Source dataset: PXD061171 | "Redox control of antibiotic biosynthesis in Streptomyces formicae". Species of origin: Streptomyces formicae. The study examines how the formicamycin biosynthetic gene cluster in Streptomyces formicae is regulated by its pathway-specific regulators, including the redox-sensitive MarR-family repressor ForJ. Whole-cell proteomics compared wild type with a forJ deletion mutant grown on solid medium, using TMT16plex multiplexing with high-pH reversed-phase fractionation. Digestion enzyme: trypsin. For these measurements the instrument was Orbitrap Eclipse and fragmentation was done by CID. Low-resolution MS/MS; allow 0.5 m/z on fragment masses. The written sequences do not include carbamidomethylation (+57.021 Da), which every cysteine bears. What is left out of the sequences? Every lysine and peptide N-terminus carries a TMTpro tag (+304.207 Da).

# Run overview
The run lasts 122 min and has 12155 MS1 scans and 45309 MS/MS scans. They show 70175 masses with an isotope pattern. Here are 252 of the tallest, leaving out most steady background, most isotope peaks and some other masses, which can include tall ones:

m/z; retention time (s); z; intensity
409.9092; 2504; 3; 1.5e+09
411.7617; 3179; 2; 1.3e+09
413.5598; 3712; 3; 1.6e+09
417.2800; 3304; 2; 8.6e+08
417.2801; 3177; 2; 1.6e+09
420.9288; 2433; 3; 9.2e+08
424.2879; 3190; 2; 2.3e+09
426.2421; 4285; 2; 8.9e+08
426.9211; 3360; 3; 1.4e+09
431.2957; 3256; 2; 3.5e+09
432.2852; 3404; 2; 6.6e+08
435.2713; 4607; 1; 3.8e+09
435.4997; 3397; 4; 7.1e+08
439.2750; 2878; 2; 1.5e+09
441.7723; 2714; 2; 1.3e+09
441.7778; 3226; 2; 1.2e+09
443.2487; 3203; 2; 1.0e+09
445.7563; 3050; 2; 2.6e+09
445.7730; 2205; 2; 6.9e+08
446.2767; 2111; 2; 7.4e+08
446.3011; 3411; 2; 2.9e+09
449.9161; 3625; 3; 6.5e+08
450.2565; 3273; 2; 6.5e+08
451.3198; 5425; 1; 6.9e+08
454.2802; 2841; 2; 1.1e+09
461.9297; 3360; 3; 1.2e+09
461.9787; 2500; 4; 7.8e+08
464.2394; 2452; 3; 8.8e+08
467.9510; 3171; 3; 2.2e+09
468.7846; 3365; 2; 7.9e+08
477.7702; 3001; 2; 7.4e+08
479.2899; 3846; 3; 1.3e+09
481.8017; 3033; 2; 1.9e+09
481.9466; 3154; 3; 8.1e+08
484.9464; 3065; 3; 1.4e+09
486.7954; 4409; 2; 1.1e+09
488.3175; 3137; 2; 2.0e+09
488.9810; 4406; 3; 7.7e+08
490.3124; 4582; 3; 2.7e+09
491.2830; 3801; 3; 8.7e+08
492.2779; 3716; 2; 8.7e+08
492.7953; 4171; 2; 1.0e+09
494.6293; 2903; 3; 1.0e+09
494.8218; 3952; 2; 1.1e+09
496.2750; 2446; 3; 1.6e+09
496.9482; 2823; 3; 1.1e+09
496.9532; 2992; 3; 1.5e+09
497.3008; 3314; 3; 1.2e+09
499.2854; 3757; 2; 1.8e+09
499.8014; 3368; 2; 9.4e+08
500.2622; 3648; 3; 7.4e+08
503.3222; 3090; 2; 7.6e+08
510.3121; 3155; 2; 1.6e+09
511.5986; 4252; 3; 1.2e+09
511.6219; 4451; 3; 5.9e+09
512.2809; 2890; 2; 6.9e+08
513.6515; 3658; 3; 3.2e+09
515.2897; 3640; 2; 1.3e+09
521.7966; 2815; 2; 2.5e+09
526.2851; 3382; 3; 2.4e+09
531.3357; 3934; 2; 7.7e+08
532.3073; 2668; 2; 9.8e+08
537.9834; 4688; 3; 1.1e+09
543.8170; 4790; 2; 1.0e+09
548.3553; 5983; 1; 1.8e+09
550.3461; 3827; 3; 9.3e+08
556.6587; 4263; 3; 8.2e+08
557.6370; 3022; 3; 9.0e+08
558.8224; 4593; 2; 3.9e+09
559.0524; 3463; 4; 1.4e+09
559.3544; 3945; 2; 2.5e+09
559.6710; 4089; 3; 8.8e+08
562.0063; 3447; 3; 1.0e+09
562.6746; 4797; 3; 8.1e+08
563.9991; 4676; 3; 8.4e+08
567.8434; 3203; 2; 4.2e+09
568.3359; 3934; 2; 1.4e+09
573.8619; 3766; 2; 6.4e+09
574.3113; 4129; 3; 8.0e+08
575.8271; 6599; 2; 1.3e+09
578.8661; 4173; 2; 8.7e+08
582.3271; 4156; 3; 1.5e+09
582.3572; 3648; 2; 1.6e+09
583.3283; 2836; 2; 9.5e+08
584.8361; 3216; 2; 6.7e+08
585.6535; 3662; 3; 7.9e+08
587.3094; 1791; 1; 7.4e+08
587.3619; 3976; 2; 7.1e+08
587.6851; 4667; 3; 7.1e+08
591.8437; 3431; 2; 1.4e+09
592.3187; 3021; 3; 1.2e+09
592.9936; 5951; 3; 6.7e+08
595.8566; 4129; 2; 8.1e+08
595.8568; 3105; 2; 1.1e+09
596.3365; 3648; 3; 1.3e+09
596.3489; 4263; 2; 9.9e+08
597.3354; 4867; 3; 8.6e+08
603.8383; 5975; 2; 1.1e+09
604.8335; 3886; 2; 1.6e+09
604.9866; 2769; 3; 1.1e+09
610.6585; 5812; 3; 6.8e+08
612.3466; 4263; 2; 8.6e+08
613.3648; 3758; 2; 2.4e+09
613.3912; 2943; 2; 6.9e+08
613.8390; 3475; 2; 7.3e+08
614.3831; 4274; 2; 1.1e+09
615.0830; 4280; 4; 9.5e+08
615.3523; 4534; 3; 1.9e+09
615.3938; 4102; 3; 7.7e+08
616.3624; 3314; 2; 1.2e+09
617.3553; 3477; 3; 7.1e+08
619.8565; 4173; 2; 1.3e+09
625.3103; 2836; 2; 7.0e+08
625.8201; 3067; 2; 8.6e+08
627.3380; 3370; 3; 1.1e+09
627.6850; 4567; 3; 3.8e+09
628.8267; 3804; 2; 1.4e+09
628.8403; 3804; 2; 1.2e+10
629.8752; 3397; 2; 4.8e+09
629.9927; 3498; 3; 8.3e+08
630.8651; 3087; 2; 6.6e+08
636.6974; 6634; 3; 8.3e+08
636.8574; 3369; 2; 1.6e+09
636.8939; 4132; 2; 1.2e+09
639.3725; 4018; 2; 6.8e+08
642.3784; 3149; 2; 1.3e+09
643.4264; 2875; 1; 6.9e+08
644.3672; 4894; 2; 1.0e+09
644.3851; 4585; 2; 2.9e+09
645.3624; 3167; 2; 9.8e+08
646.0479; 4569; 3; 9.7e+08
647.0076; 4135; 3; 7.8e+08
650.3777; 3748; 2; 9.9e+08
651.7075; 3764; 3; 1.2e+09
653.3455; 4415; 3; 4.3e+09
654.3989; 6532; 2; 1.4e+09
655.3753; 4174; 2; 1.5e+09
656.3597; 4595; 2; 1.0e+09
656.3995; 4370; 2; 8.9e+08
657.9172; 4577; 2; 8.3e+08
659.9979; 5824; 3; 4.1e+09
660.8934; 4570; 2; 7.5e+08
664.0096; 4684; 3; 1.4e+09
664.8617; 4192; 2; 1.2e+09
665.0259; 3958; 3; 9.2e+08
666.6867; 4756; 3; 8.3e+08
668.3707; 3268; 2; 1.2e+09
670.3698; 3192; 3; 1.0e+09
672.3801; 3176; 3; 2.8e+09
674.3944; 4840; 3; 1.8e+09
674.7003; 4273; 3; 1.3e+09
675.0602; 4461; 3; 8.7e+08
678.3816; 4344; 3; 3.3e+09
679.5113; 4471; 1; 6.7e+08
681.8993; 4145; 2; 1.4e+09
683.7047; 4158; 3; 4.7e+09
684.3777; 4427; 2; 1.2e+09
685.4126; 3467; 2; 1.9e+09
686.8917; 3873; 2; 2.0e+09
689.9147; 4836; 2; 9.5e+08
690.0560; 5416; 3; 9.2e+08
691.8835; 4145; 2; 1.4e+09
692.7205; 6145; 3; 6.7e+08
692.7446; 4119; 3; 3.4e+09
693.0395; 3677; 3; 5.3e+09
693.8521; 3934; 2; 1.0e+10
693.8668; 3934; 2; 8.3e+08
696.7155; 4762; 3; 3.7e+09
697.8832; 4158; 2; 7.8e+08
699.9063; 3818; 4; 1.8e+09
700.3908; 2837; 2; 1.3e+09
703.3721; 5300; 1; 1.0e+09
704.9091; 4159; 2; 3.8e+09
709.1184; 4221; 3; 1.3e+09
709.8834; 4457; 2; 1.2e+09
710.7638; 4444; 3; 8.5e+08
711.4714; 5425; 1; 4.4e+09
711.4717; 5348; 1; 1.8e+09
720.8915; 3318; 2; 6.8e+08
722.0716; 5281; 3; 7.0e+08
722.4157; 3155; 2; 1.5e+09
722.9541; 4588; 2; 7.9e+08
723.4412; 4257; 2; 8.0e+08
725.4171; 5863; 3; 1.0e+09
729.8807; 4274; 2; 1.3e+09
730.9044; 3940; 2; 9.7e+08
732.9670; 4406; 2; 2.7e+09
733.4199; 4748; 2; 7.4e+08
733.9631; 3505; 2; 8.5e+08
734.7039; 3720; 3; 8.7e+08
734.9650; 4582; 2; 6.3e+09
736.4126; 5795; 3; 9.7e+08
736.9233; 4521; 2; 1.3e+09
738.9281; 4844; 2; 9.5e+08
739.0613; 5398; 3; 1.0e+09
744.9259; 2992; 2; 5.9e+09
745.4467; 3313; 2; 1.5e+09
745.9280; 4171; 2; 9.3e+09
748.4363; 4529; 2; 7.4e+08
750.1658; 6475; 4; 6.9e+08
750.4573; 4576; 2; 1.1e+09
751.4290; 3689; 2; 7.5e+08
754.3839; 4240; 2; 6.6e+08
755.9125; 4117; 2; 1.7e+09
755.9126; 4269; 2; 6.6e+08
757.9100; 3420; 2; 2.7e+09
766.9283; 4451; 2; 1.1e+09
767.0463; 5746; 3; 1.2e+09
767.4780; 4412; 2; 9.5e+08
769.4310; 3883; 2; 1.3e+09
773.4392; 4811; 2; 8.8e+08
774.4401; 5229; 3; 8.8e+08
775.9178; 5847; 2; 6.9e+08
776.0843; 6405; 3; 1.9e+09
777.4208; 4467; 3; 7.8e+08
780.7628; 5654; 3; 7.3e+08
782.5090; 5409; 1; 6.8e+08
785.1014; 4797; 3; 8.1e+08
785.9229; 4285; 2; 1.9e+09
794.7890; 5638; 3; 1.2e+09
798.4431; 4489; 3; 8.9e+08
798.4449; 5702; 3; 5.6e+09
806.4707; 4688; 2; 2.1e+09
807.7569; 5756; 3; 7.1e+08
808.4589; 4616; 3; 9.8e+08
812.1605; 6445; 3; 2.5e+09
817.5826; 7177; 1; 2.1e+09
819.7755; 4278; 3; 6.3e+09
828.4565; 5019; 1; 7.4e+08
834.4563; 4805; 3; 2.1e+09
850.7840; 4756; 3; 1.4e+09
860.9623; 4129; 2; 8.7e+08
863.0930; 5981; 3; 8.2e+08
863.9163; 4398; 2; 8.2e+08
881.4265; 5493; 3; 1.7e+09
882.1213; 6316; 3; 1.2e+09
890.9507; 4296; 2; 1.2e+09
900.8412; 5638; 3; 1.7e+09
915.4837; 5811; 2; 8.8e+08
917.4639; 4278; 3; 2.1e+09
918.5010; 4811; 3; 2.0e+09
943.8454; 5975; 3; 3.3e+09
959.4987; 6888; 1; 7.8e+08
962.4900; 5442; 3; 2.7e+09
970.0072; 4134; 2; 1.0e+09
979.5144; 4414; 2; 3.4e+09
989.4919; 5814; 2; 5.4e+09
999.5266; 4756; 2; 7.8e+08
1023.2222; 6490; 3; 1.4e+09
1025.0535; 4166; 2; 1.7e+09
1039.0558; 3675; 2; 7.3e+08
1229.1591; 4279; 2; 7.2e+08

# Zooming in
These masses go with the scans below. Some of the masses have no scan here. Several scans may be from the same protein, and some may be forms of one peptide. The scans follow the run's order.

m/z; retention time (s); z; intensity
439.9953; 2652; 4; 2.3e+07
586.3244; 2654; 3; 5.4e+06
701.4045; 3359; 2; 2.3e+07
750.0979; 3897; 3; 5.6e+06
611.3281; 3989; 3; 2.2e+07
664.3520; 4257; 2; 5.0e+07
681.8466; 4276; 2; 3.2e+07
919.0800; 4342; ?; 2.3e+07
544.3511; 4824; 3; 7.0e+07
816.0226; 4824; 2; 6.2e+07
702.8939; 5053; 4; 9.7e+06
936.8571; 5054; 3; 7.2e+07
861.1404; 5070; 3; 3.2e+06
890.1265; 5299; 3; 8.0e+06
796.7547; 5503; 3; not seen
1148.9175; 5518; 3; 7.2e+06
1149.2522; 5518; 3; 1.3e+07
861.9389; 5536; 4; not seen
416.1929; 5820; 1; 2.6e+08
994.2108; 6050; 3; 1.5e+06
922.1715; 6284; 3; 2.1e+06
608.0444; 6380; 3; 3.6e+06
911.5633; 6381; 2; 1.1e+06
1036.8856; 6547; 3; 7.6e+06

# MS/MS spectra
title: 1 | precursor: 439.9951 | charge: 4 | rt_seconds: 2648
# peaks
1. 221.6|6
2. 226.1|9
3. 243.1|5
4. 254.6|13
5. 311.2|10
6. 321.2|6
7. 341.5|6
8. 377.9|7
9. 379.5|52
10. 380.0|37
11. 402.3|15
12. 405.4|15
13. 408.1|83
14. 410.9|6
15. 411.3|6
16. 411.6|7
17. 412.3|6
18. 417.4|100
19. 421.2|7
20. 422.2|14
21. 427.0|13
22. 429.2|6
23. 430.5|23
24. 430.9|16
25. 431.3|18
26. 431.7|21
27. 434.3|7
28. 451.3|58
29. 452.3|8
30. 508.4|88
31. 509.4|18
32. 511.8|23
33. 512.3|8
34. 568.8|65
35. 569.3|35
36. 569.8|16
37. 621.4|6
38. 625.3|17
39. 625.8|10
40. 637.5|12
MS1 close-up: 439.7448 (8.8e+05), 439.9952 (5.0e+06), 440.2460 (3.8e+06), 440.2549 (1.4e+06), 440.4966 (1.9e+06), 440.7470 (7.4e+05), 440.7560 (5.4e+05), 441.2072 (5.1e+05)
Proposed sequence: HGDDHGVNLGK, probability 99%
Identified fragments:
221.6 → b1 2+
226.1 → y1 2+
311.2 → y3 2+
380.0 → b8 3+
451.3 → y1
452.3 → y1 M+1
508.4 → y2
509.4 → y2 M+1
511.8 → b7 2+
568.8 → b8 2+
621.4 → y3
625.3 → b9 2+

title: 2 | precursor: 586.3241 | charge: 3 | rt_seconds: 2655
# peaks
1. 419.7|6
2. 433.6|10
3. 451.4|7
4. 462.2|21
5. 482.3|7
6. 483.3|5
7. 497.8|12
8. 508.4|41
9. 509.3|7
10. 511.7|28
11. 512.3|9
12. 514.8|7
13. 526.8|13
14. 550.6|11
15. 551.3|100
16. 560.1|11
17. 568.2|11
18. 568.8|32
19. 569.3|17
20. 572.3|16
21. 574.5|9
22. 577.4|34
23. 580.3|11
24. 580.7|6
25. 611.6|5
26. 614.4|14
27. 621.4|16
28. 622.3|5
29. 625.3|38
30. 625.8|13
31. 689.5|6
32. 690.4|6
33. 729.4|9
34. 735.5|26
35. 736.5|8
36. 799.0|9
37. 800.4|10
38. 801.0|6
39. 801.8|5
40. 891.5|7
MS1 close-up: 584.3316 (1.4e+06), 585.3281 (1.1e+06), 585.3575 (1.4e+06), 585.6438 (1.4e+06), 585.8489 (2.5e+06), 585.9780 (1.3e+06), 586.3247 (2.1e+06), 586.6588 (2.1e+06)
Same neutral mass as scan 1, at another charge and at about the same time. Recurring here: scan 1's b7 2+, b8 2+, b9 2+, y1, y2 and y3.
Proposed sequence: HGDDHGVNLGK, probability 99%
Identified fragments:
451.4 → y1
462.2 → b6 2+
508.4 → y2
509.3 → y2 M+1
511.7 → b7 2+
514.8 → y7 2+
568.8 → b8 2+
572.3 → y8 2+
580.3 → precursor-H2O 3+
614.4 → b3
621.4 → y3
622.3 → y3 M+1
625.3 → b9 2+
729.4 → b4
735.5 → y4
736.5 → y4 M+1
891.5 → y6

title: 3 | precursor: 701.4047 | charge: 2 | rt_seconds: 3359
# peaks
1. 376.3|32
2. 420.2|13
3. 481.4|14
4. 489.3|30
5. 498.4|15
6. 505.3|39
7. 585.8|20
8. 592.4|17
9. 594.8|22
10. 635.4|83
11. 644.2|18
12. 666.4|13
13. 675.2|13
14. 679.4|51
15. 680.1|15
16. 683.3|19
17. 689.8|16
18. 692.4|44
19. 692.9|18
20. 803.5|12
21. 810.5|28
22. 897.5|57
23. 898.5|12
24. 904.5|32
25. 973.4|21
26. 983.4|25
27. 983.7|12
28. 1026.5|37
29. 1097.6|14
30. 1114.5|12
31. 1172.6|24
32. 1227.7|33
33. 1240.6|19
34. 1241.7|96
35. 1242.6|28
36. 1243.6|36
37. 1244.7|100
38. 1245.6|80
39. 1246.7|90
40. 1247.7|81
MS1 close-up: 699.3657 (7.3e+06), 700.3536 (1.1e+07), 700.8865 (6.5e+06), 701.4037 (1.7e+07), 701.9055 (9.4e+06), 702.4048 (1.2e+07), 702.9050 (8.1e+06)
Proposed sequence: AESPNTPLIR, probability 99%
Identified fragments:
376.3 → b1
481.4 → y4-NH3
498.4 → y4
505.3 → b2
592.4 → b3
692.4 → precursor-H2O 2+
803.5 → b5
810.5 → y7
897.5 → y8
898.5 → y8 M+1
904.5 → b6
1026.5 → y9
1097.6 → b8-NH3
1114.5 → b8
1227.7 → b9

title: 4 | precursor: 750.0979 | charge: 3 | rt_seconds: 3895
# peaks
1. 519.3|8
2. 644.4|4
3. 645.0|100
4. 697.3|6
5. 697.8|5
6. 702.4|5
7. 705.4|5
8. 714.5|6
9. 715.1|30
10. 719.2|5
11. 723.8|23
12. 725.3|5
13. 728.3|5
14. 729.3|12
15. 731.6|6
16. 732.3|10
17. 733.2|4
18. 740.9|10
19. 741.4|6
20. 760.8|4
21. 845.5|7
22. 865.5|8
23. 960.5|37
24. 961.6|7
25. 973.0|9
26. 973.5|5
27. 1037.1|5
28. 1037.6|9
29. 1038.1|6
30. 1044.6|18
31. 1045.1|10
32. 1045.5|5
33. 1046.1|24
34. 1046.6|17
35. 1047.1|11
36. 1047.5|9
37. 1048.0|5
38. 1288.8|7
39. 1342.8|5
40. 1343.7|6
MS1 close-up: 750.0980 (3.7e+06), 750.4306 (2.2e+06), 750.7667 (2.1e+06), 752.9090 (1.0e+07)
Proposed sequence: VDLVNDGKAPVVEER, probability 99%
Identified fragments:
519.3 → b2
645.0 → y9 2+
702.4 → y10 2+
728.3 → y6
731.6 → b4
845.5 → b5
865.5 → y13 2+
960.5 → b6
961.6 → b6 M+1
973.0 → b13 2+
1037.6 → b14 2+
1288.8 → y9

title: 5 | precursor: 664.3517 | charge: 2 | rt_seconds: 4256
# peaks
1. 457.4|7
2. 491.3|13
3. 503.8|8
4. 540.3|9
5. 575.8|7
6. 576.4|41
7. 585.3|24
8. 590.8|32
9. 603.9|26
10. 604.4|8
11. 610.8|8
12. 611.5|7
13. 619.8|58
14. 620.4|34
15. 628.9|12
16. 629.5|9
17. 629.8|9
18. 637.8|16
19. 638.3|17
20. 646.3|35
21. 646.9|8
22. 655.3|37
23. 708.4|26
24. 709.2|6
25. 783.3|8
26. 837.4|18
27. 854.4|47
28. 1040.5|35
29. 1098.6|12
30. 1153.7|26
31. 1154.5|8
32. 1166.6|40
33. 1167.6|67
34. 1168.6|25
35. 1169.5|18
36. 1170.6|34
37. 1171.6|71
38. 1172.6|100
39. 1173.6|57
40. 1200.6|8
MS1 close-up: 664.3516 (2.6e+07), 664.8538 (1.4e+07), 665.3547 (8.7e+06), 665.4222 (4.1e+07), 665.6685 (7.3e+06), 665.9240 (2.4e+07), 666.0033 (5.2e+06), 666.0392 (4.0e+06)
Proposed sequence: GEEYAWLR, probability 99%
Identified fragments:
457.4 → y3-NH3
491.3 → b2
620.4 → b3
655.3 → precursor-H2O 2+
708.4 → y5
783.3 → b4
837.4 → y6
854.4 → b5
1040.5 → b6
1153.7 → b7
1154.5 → b7 M+1

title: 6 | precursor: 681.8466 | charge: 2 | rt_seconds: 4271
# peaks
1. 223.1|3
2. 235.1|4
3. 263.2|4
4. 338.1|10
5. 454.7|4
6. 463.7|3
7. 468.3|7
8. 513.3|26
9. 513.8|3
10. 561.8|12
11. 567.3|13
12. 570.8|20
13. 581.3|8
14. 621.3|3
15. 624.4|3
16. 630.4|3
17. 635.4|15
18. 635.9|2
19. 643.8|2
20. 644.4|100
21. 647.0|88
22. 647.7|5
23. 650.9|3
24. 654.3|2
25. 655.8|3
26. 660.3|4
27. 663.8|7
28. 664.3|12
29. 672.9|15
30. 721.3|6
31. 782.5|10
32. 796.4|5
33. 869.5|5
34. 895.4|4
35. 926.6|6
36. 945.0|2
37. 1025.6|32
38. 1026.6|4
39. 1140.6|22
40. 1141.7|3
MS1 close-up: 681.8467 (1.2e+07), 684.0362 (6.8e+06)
Proposed sequence: YVGGTSGVDFG, probability 99%
Identified fragments:
223.1 → y2
338.1 → y3
468.3 → b1
567.3 → b2
581.3 → y6
624.4 → b3
664.3 → y7-H2O
672.9 → precursor-H2O 2+
721.3 → y8-H2O
782.5 → b5
796.4 → y9
869.5 → b6
895.4 → y10
926.6 → b7
1025.6 → b8
1026.6 → b8 M+1
1140.6 → b9
1141.7 → b9 M+1

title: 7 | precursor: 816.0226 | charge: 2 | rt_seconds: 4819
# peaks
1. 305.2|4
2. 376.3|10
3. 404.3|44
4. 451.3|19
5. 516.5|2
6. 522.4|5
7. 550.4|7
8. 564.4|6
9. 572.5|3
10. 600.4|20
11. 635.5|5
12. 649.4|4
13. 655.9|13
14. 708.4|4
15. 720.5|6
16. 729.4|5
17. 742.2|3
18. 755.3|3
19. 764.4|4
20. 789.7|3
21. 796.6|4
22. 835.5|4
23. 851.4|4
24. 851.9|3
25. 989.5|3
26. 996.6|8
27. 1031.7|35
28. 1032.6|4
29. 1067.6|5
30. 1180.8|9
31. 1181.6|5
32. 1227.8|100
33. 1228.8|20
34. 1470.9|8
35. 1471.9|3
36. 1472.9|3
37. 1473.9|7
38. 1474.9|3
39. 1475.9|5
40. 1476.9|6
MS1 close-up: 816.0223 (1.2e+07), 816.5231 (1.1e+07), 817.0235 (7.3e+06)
Proposed sequence: VPVPVAEAIK, probability 99%
Identified fragments:
376.3 → a1
404.3 → b1
451.3 → y1
516.5 → y7 2+
564.4 → y2
572.5 → a3
600.4 → b3
635.5 → y3
764.4 → y4
796.6 → b5
835.5 → y5
996.6 → b7
1031.7 → y7
1032.6 → y7 M+1
1067.6 → b8
1180.8 → b9
1181.6 → b9 M+1
1227.8 → y9
1228.8 → y9 M+1

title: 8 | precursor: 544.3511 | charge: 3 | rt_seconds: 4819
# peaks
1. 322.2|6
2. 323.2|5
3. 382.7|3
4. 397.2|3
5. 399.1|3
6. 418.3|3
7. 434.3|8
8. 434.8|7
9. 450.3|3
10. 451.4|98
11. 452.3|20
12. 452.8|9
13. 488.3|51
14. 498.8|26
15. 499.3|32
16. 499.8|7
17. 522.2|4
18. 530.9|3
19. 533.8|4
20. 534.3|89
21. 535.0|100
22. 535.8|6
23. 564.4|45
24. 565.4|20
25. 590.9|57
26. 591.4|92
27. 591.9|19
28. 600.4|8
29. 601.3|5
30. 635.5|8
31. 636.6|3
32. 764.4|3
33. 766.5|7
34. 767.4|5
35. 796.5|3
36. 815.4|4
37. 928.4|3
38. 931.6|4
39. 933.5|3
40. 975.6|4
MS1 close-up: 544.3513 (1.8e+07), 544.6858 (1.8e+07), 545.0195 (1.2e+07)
The same neutral mass as scan 7, in a different charge state and at about the same time. Recurring here: scan 7's b3, b5, y1, y2, y3 and y4.
Proposed sequence: VPVPVAEAIK, probability 99%
Identified fragments:
418.3 → y5 2+
434.3 → b6 2+ or y1-NH3
451.4 → y1
452.3 → y1 M+1
499.3 → b7 2+
534.3 → b8 2+
564.4 → y2
565.4 → y2 M+1
590.9 → b9 2+
600.4 → b3
635.5 → y3
636.6 → y3 M+1
764.4 → y4
796.5 → b5

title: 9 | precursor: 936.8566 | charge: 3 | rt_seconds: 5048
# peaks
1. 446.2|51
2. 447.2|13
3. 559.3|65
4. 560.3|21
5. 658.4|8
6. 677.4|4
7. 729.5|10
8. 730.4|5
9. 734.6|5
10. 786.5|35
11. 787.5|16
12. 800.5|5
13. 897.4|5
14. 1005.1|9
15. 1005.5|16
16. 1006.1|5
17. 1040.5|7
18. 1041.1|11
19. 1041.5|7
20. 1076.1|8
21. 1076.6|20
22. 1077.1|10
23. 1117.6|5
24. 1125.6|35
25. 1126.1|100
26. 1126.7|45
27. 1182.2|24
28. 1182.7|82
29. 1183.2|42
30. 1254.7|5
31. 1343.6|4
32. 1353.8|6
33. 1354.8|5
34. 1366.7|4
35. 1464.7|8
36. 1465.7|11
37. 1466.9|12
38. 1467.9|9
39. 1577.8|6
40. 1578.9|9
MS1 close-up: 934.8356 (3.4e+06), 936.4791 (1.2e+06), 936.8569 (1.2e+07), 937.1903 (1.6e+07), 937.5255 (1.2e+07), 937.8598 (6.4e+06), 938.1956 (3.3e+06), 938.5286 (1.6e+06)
Proposed sequence: GPLTIPAGGSVVIGGENNAAAVLPSSR, probability 90%
Identified fragments:
446.2 → y4
447.2 → y4 M+1
559.3 → y5
560.3 → y5 M+1
658.4 → y6
677.4 → b12 2+
729.5 → y7
730.4 → y7 M+1
786.5 → b5
787.5 → b5 M+1
800.5 → y8
1005.5 → b19 2+
1041.1 → b20 2+
1076.1 → b21 2+
1126.1 → b22 2+
1182.7 → b23 2+
1254.7 → b11
1353.8 → b12
1354.8 → b12 M+1
1466.9 → b13
1467.9 → b13 M+1

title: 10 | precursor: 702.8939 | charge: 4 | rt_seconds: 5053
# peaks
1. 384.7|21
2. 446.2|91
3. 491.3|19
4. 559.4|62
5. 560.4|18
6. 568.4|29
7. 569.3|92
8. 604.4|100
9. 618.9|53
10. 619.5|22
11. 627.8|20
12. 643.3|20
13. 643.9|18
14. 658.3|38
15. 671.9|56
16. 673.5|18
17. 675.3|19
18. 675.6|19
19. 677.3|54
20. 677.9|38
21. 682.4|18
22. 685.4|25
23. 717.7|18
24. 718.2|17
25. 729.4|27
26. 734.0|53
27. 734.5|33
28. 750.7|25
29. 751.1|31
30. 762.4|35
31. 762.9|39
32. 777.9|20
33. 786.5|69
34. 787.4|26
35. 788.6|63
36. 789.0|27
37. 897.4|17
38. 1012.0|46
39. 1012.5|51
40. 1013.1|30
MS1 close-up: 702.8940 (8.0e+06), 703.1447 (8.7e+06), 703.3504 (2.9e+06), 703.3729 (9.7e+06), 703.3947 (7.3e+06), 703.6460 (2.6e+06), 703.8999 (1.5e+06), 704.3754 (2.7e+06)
Same neutral mass as scan 9, at another charge and at about the same time. Recurring here: that scan's b5, y4, y5, y6 and y7.
Proposed sequence: GPLTIPAGGSVVIGGENNAAAVLPSSR, probability 90%
Identified fragments:
446.2 → y4
559.4 → y5
560.4 → y5 M+1
643.3 → y13 2+
658.3 → y6
671.9 → y14 2+
673.5 → b4
729.4 → y7
734.0 → b13 2+
762.9 → b14 2+
777.9 → y16 2+
786.5 → b5
787.4 → b5 M+1
1012.5 → y22 2+

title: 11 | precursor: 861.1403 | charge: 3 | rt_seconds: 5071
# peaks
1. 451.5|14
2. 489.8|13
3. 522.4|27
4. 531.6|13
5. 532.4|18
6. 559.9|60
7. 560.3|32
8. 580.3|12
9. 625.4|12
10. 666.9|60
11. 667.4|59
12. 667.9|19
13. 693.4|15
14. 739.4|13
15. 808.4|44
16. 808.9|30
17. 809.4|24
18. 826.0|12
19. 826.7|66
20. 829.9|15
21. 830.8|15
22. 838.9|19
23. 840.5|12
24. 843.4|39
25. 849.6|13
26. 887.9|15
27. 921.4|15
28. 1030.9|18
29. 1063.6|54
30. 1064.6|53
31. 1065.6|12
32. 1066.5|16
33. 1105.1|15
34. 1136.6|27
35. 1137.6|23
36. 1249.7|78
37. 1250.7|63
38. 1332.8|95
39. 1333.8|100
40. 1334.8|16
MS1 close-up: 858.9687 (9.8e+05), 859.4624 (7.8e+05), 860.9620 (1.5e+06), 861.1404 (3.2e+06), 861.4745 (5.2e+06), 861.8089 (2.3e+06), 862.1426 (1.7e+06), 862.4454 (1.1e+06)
Proposed sequence: QFLDIGTGLPTAPNLHEVAQR, probability 90%
Identified fragments:
489.8 → b6 2+
532.4 → y9 2+
580.3 → b2
666.9 → y12 2+
693.4 → b3
739.4 → y6
808.9 → b13 2+
887.9 → y17 2+
921.4 → b5
1063.6 → y9
1105.1 → b18 2+
1136.6 → b8
1137.6 → b8 M+1
1249.7 → b9
1250.7 → b9 M+1
1332.8 → y12

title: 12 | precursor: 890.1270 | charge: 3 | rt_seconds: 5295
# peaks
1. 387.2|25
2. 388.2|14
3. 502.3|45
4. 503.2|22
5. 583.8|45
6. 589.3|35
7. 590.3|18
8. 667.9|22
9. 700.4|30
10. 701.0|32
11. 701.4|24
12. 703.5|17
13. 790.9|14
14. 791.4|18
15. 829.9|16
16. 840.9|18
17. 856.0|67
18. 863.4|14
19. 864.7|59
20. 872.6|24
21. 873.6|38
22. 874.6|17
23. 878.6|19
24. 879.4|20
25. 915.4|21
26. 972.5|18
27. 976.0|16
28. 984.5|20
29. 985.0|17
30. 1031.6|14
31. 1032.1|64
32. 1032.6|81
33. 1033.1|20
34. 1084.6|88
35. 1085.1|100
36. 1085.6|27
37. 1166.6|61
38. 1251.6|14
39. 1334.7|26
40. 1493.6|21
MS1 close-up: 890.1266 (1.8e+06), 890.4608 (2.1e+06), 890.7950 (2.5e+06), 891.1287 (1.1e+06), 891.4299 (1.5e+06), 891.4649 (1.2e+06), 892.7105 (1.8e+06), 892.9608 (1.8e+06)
Proposed sequence: ALLTSTPEGATAYVDATLSDPDR, probability 90%
Identified fragments:
387.2 → y3
502.3 → y4
589.3 → y5
700.4 → b12-H2O 2+
703.5 → b4
791.4 → b13 2+
840.9 → y16 2+ or b14 2+
873.6 → b6-H2O
972.5 → y9-NH3
984.5 → b17 2+
1031.6 → b18-H2O 2+
1251.6 → y11

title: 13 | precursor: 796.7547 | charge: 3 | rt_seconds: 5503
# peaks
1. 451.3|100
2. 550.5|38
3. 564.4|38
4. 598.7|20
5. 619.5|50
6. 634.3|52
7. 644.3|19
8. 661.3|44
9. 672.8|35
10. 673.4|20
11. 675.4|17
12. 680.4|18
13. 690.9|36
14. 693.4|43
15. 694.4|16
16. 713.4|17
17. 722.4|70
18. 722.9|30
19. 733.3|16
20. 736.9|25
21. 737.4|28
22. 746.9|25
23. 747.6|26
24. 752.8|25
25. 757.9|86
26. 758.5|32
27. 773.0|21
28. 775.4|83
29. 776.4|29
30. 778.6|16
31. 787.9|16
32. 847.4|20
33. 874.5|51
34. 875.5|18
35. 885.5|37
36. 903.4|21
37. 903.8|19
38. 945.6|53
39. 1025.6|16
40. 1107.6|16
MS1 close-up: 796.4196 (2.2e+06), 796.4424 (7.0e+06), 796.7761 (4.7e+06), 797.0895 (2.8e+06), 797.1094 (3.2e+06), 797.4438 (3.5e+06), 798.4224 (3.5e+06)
Proposed sequence: YVGGTSGVDFGVAVNPEFLR, probability 90%
Identified fragments:
564.4 → y4
644.3 → b10 2+ or y5-NH3
661.3 → y5
672.8 → b11 2+
713.4 → b12-H2O 2+
722.4 → b12 2+
757.9 → b13 2+
775.4 → y6
776.4 → y6 M+1
874.5 → y7
875.5 → y7 M+1
945.6 → y8
1025.6 → b8
1107.6 → b19 2+

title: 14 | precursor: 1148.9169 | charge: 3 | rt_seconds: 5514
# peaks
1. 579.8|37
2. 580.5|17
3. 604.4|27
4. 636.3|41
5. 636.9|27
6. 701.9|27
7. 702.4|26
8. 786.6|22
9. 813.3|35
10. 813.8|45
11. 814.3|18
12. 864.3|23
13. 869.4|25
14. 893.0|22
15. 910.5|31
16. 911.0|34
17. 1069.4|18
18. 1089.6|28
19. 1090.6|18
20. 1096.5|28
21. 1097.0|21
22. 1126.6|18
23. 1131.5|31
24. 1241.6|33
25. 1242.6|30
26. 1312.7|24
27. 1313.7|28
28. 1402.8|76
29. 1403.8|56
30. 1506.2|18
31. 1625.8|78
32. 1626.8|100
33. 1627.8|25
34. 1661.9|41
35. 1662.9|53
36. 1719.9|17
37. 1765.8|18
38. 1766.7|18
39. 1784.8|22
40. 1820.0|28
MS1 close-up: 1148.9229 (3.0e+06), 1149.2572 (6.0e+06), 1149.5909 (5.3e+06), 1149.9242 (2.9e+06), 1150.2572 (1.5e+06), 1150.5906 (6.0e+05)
Proposed sequence: EAVLGSEVSLICVGTPSEAN(deam)GSLSTTYLER, probability 90%
Identified fragments:
580.5 → y4
604.4 → b3
701.9 → b11 2+
813.8 → y15 2+
864.3 → y16 2+
869.4 → y7
911.0 → b15 2+
1069.4 → y9 or y20-H2O 2+
1089.6 → b8
1090.6 → b8 M+1
1126.6 → y10
1241.6 → y11
1242.6 → y11 M+1
1312.7 → y12
1402.8 → b11
1403.8 → b11 M+1
1506.2 → y29 2+
1625.8 → y15
1626.8 → b29-H2O 2+
1661.9 → b13
1662.9 → b13 M+1
1765.8 → y17-H2O
1766.7 → y17-H2O M+1
1820.0 → b15

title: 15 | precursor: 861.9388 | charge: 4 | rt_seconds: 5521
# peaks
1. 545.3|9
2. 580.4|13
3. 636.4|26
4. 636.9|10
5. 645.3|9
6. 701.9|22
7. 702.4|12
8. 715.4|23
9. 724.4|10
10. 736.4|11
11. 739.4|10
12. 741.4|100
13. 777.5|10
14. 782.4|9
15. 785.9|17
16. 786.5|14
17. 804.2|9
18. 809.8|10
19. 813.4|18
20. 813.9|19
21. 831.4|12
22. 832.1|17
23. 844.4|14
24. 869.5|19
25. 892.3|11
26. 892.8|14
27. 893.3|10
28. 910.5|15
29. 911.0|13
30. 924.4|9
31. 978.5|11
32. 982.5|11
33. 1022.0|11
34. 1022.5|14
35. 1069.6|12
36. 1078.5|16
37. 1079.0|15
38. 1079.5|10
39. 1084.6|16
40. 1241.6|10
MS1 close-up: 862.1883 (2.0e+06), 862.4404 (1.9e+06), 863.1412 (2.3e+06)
The same neutral mass as scan 14, in a different charge state and at about the same time. Recurring here: that scan's b15 2+, y4, y7, y11 and y15 2+.
Proposed sequence: EAVLGSEVSLICVGTPSEAN(deam)GSLSTTYLER, probability 80%
Identified fragments:
580.4 → y4
782.4 → y6
813.9 → y15 2+
869.5 → y7
892.8 → y17 2+
910.5 → b15 2+
982.5 → y8
1022.0 → y19 2+
1069.6 → y9
1078.5 → y20 2+
1241.6 → y11

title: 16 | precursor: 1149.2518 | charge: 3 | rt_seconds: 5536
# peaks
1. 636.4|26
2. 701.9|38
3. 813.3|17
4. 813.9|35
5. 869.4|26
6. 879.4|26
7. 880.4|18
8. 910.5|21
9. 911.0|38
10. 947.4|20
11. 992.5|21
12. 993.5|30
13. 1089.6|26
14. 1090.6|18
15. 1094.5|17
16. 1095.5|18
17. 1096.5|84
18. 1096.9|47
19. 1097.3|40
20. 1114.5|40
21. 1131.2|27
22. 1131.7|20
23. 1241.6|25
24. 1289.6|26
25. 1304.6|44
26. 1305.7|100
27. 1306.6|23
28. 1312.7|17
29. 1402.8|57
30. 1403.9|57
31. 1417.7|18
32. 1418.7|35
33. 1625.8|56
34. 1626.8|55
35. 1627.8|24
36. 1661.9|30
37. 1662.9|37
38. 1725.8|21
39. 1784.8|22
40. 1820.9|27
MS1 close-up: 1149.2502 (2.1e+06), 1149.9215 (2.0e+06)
Proposed sequence: EAVLGSEVSLICVGTPSEAN(deam)GSLSTTYLER picked at isotope +1, probability 85%
Identified fragments:
701.9 → b11 2+
813.9 → y15 2+
869.4 → y7
911.0 → b15 2+
993.5 → b17-H2O 2+
1089.6 → b8
1090.6 → b8 M+1
1241.6 → y11
1289.6 → b10
1312.7 → y12
1402.8 → b11
1403.9 → b11 M+1
1625.8 → y15
1626.8 → y15 M+1
1661.9 → b13
1662.9 → b13 M+1

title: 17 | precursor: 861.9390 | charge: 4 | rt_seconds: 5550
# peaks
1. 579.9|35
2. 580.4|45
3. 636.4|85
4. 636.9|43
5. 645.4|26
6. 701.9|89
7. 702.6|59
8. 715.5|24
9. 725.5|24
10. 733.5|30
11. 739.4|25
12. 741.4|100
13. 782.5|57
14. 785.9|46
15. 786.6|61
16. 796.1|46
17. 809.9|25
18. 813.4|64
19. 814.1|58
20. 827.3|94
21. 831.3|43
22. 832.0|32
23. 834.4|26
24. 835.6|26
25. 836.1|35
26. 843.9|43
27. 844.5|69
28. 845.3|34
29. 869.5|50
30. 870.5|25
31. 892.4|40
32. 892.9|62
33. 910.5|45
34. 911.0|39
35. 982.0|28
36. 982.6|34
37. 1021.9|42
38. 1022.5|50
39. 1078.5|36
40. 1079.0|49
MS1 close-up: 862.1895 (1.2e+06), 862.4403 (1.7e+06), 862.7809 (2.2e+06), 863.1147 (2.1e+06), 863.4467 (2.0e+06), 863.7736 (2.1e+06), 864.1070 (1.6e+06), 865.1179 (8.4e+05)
Same neutral mass as scan 14, in a different charge state. Recurring here: that scan's b15 2+, y4, y7 and y15 2+.
Proposed sequence: EAVLGSEVSLICVGTPSEAN(deam)GSLSTTYLER, probability 75%
Identified fragments:
580.4 → y4
645.4 → b10 2+
782.5 → y6
813.4 → y15 2+
869.5 → y7
870.5 → y7 M+1
892.9 → y17 2+
910.5 → b15 2+
982.6 → y8
1021.9 → y19 2+
1079.0 → y20 2+

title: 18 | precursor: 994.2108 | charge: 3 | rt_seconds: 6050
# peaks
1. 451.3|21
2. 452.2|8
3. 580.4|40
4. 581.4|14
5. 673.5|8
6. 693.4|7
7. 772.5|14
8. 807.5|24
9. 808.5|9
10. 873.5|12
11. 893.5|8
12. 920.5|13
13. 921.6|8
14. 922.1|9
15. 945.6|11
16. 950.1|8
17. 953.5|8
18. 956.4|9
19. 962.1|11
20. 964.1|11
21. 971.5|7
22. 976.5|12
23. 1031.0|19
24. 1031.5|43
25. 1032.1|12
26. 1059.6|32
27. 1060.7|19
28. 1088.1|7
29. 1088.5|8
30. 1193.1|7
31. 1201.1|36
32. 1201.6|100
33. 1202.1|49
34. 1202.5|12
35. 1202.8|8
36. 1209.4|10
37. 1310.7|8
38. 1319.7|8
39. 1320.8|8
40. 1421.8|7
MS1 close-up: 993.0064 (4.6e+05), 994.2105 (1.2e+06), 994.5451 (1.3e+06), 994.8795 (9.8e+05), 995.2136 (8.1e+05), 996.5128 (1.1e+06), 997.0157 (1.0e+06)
Proposed sequence: LVGVVTDAPYTSYENFLNIEK, probability 99%
Identified fragments:
451.3 → y1
452.2 → y1 M+1
580.4 → y2
581.4 → y2 M+1
673.5 → b4
693.4 → y3
772.5 → b5
807.5 → y4
808.5 → y4 M+1
873.5 → b6
920.5 → y5
921.6 → y5 M+1
1031.5 → b16 2+
1059.6 → b8
1060.7 → b8 M+1
1088.1 → b17 2+
1201.1 → b19 2+
1310.7 → y8
1319.7 → b10
1320.8 → b10 M+1

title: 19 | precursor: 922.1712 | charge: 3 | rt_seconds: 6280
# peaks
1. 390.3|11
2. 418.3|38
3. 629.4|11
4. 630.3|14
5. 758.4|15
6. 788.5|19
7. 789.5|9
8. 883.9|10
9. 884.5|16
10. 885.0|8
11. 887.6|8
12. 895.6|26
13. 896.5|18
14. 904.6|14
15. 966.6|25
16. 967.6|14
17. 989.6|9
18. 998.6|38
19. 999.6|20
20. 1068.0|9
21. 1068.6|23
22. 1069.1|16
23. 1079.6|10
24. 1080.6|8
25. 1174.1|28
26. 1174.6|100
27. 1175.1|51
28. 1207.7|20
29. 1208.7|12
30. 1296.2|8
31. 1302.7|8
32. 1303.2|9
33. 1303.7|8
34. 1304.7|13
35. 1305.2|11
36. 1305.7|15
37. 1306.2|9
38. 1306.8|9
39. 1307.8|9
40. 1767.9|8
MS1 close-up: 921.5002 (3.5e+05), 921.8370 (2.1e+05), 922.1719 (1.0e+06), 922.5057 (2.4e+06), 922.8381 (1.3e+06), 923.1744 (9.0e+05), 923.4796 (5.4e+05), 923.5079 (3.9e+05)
Proposed sequence: IPDGTPLPEYAVQLAHEAAQLAR, probability 99%
Identified fragments:
390.3 → a1
418.3 → b1
629.4 → y6
630.3 → b3
758.4 → y7
788.5 → b5
789.5 → b5 M+1
883.9 → y16 2+
895.6 → y8
896.5 → y8 M+1
966.6 → y9
967.6 → y9 M+1
998.6 → b7
999.6 → b7 M+1
1068.0 → y20 2+
1069.1 → b17 2+
1079.6 → y10
1080.6 → y10 M+1
1174.1 → y22 2+
1207.7 → y11
1208.7 → y11 M+1
1296.2 → b22 2+

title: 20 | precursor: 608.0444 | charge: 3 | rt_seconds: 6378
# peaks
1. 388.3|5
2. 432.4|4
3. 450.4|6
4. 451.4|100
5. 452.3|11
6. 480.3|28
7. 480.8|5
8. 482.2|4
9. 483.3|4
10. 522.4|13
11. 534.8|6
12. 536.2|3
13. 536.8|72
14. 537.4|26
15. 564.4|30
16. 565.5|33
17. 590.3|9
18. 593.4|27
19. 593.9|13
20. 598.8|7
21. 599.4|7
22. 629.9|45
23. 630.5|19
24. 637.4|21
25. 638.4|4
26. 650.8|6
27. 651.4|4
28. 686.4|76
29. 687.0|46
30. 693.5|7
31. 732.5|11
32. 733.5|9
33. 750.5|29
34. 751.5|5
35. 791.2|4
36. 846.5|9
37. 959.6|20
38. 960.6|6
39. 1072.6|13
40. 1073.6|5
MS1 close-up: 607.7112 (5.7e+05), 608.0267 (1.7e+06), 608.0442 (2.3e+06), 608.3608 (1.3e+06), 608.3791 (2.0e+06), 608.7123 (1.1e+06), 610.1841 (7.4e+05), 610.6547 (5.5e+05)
Proposed sequence: LAIEDLIGELK, probability 99%
Identified fragments:
432.4 → y5 2+
451.4 → y1
452.3 → y1 M+1
536.8 → b7 2+
564.4 → y2
565.5 → b8 2+
629.9 → b9 2+
686.4 → b10 2+
693.5 → y3
732.5 → y4-H2O
750.5 → y4
751.5 → y4 M+1
846.5 → b5
959.6 → b6
960.6 → b6 M+1
1072.6 → b7
1073.6 → b7 M+1

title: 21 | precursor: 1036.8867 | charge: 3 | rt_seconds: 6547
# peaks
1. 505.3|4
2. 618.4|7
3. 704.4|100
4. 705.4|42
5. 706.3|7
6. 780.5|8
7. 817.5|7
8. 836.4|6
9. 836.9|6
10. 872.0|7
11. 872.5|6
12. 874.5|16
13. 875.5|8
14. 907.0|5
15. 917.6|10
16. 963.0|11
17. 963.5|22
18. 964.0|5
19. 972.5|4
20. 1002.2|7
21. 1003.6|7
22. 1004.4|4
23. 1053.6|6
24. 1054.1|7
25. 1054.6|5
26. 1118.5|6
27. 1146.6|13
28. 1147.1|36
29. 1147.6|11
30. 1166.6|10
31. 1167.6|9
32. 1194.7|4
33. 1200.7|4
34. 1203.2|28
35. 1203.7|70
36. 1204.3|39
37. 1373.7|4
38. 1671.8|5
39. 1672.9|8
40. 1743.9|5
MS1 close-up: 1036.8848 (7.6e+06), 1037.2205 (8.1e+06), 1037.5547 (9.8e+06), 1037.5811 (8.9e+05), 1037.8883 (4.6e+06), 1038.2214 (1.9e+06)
Proposed sequence: TVIGELDPASGDVIASLYEGLPGEVFR, probability 90%
Identified fragments:
505.3 → b2
618.4 → b3
704.4 → y6
705.4 → y6 M+1
817.5 → y7
836.4 → b14 2+
872.0 → b15 2+
874.5 → y8
875.5 → y8 M+1
917.6 → b6
963.0 → b17-H2O 2+
1003.6 → y9
1004.4 → y9 M+1
1053.6 → b18 2+
1147.1 → b20 2+
1166.6 → y10
1167.6 → y10 M+1
1200.7 → b9
1203.2 → b21 2+
1671.8 → b14

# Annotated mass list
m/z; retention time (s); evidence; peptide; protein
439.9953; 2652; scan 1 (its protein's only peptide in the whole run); HGDDHGVNLGK; DNA alkylation repair protein (A0ABY3WKC2) (rests on one peptide)
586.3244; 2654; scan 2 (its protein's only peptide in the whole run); HGDDHGVNLGK; DNA alkylation repair protein (A0ABY3WKC2) (rests on one peptide)
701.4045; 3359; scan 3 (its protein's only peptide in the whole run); AESPNTPLIR; Putative ribose/arabinose operon repressor, lacI-family transcriptional regulator (A0A291QI79) (rests on one peptide)
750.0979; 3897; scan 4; VDLVNDGKAPVVEER; GDP-mannose 6-dehydrogenase (A0A291Q116)
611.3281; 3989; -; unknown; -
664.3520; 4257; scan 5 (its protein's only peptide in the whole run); GEEYAWLR; Transcriptional regulator (A0A291Q0J4) (rests on one peptide)
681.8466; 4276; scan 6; YVGGTSGVDFG; GDP-mannose 6-dehydrogenase (A0A291Q116)
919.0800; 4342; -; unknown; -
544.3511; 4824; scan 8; VPVPVAEAIK; GDP-mannose 6-dehydrogenase (A0A291Q116)
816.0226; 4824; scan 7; VPVPVAEAIK; GDP-mannose 6-dehydrogenase (A0A291Q116)
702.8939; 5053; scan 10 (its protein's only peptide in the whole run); GPLTIPAGGSVVIGGENNAAAVLPSSR; Putative lipoprotein (A0A291QBB2) (rests on one peptide)
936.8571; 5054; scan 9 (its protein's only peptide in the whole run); GPLTIPAGGSVVIGGENNAAAVLPSSR; Putative lipoprotein (A0A291QBB2) (rests on one peptide)
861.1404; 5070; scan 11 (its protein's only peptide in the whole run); QFLDIGTGLPTAPNLHEVAQR; SAM-dependent methyltransferase (A0A291QJC2) (rests on one peptide)
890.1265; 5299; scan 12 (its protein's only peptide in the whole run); ALLTSTPEGATAYVDATLSDPDR; S-adenosyl methyltransferase (A0A291QKR7) (rests on one peptide)
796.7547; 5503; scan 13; YVGGTSGVDFGVAVNPEFLR; GDP-mannose 6-dehydrogenase (A0A291Q116)
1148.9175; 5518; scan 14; EAVLGSEVSLICVGTPSEAN(deam)GSLSTTYLER; GDP-mannose 6-dehydrogenase (A0A291Q116)
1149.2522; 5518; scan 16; EAVLGSEVSLICVGTPSEAN(deam)GSLSTTYLER picked at isotope +1; GDP-mannose 6-dehydrogenase (A0A291Q116)
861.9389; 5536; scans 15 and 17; EAVLGSEVSLICVGTPSEAN(deam)GSLSTTYLER (uncertain); GDP-mannose 6-dehydrogenase (A0A291Q116), if the peptide is right
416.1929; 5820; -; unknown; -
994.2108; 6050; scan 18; LVGVVTDAPYTSYENFLNIEK; Protein serine/threonine kinase (A0A291QDS2)
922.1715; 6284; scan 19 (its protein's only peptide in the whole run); IPDGTPLPEYAVQLAHEAAQLAR; DUF4865 domain-containing protein (A0A291Q299) (rests on one peptide)
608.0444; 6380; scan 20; LAIEDLIGELK; Phosphate transport ATP-binding protein PstB (A0A291QAK4)
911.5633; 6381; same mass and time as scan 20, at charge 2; LAIEDLIGELK; Phosphate transport ATP-binding protein PstB (A0A291QAK4)
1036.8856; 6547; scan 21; TVIGELDPASGDVIASLYEGLPGEVFR; GDP-mannose 6-dehydrogenase (A0A291Q116)

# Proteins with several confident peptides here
- Scans 4, 6, 7, 8, 13, 14, 16 and 21: 6 peptides of GDP-mannose 6-dehydrogenase (KY5_0166c, A0A291Q116). These scans cover residues 36-50, 72-101, 144-163 and 177-213 of its 441 residues. Scans 15 and 17 may belong here too.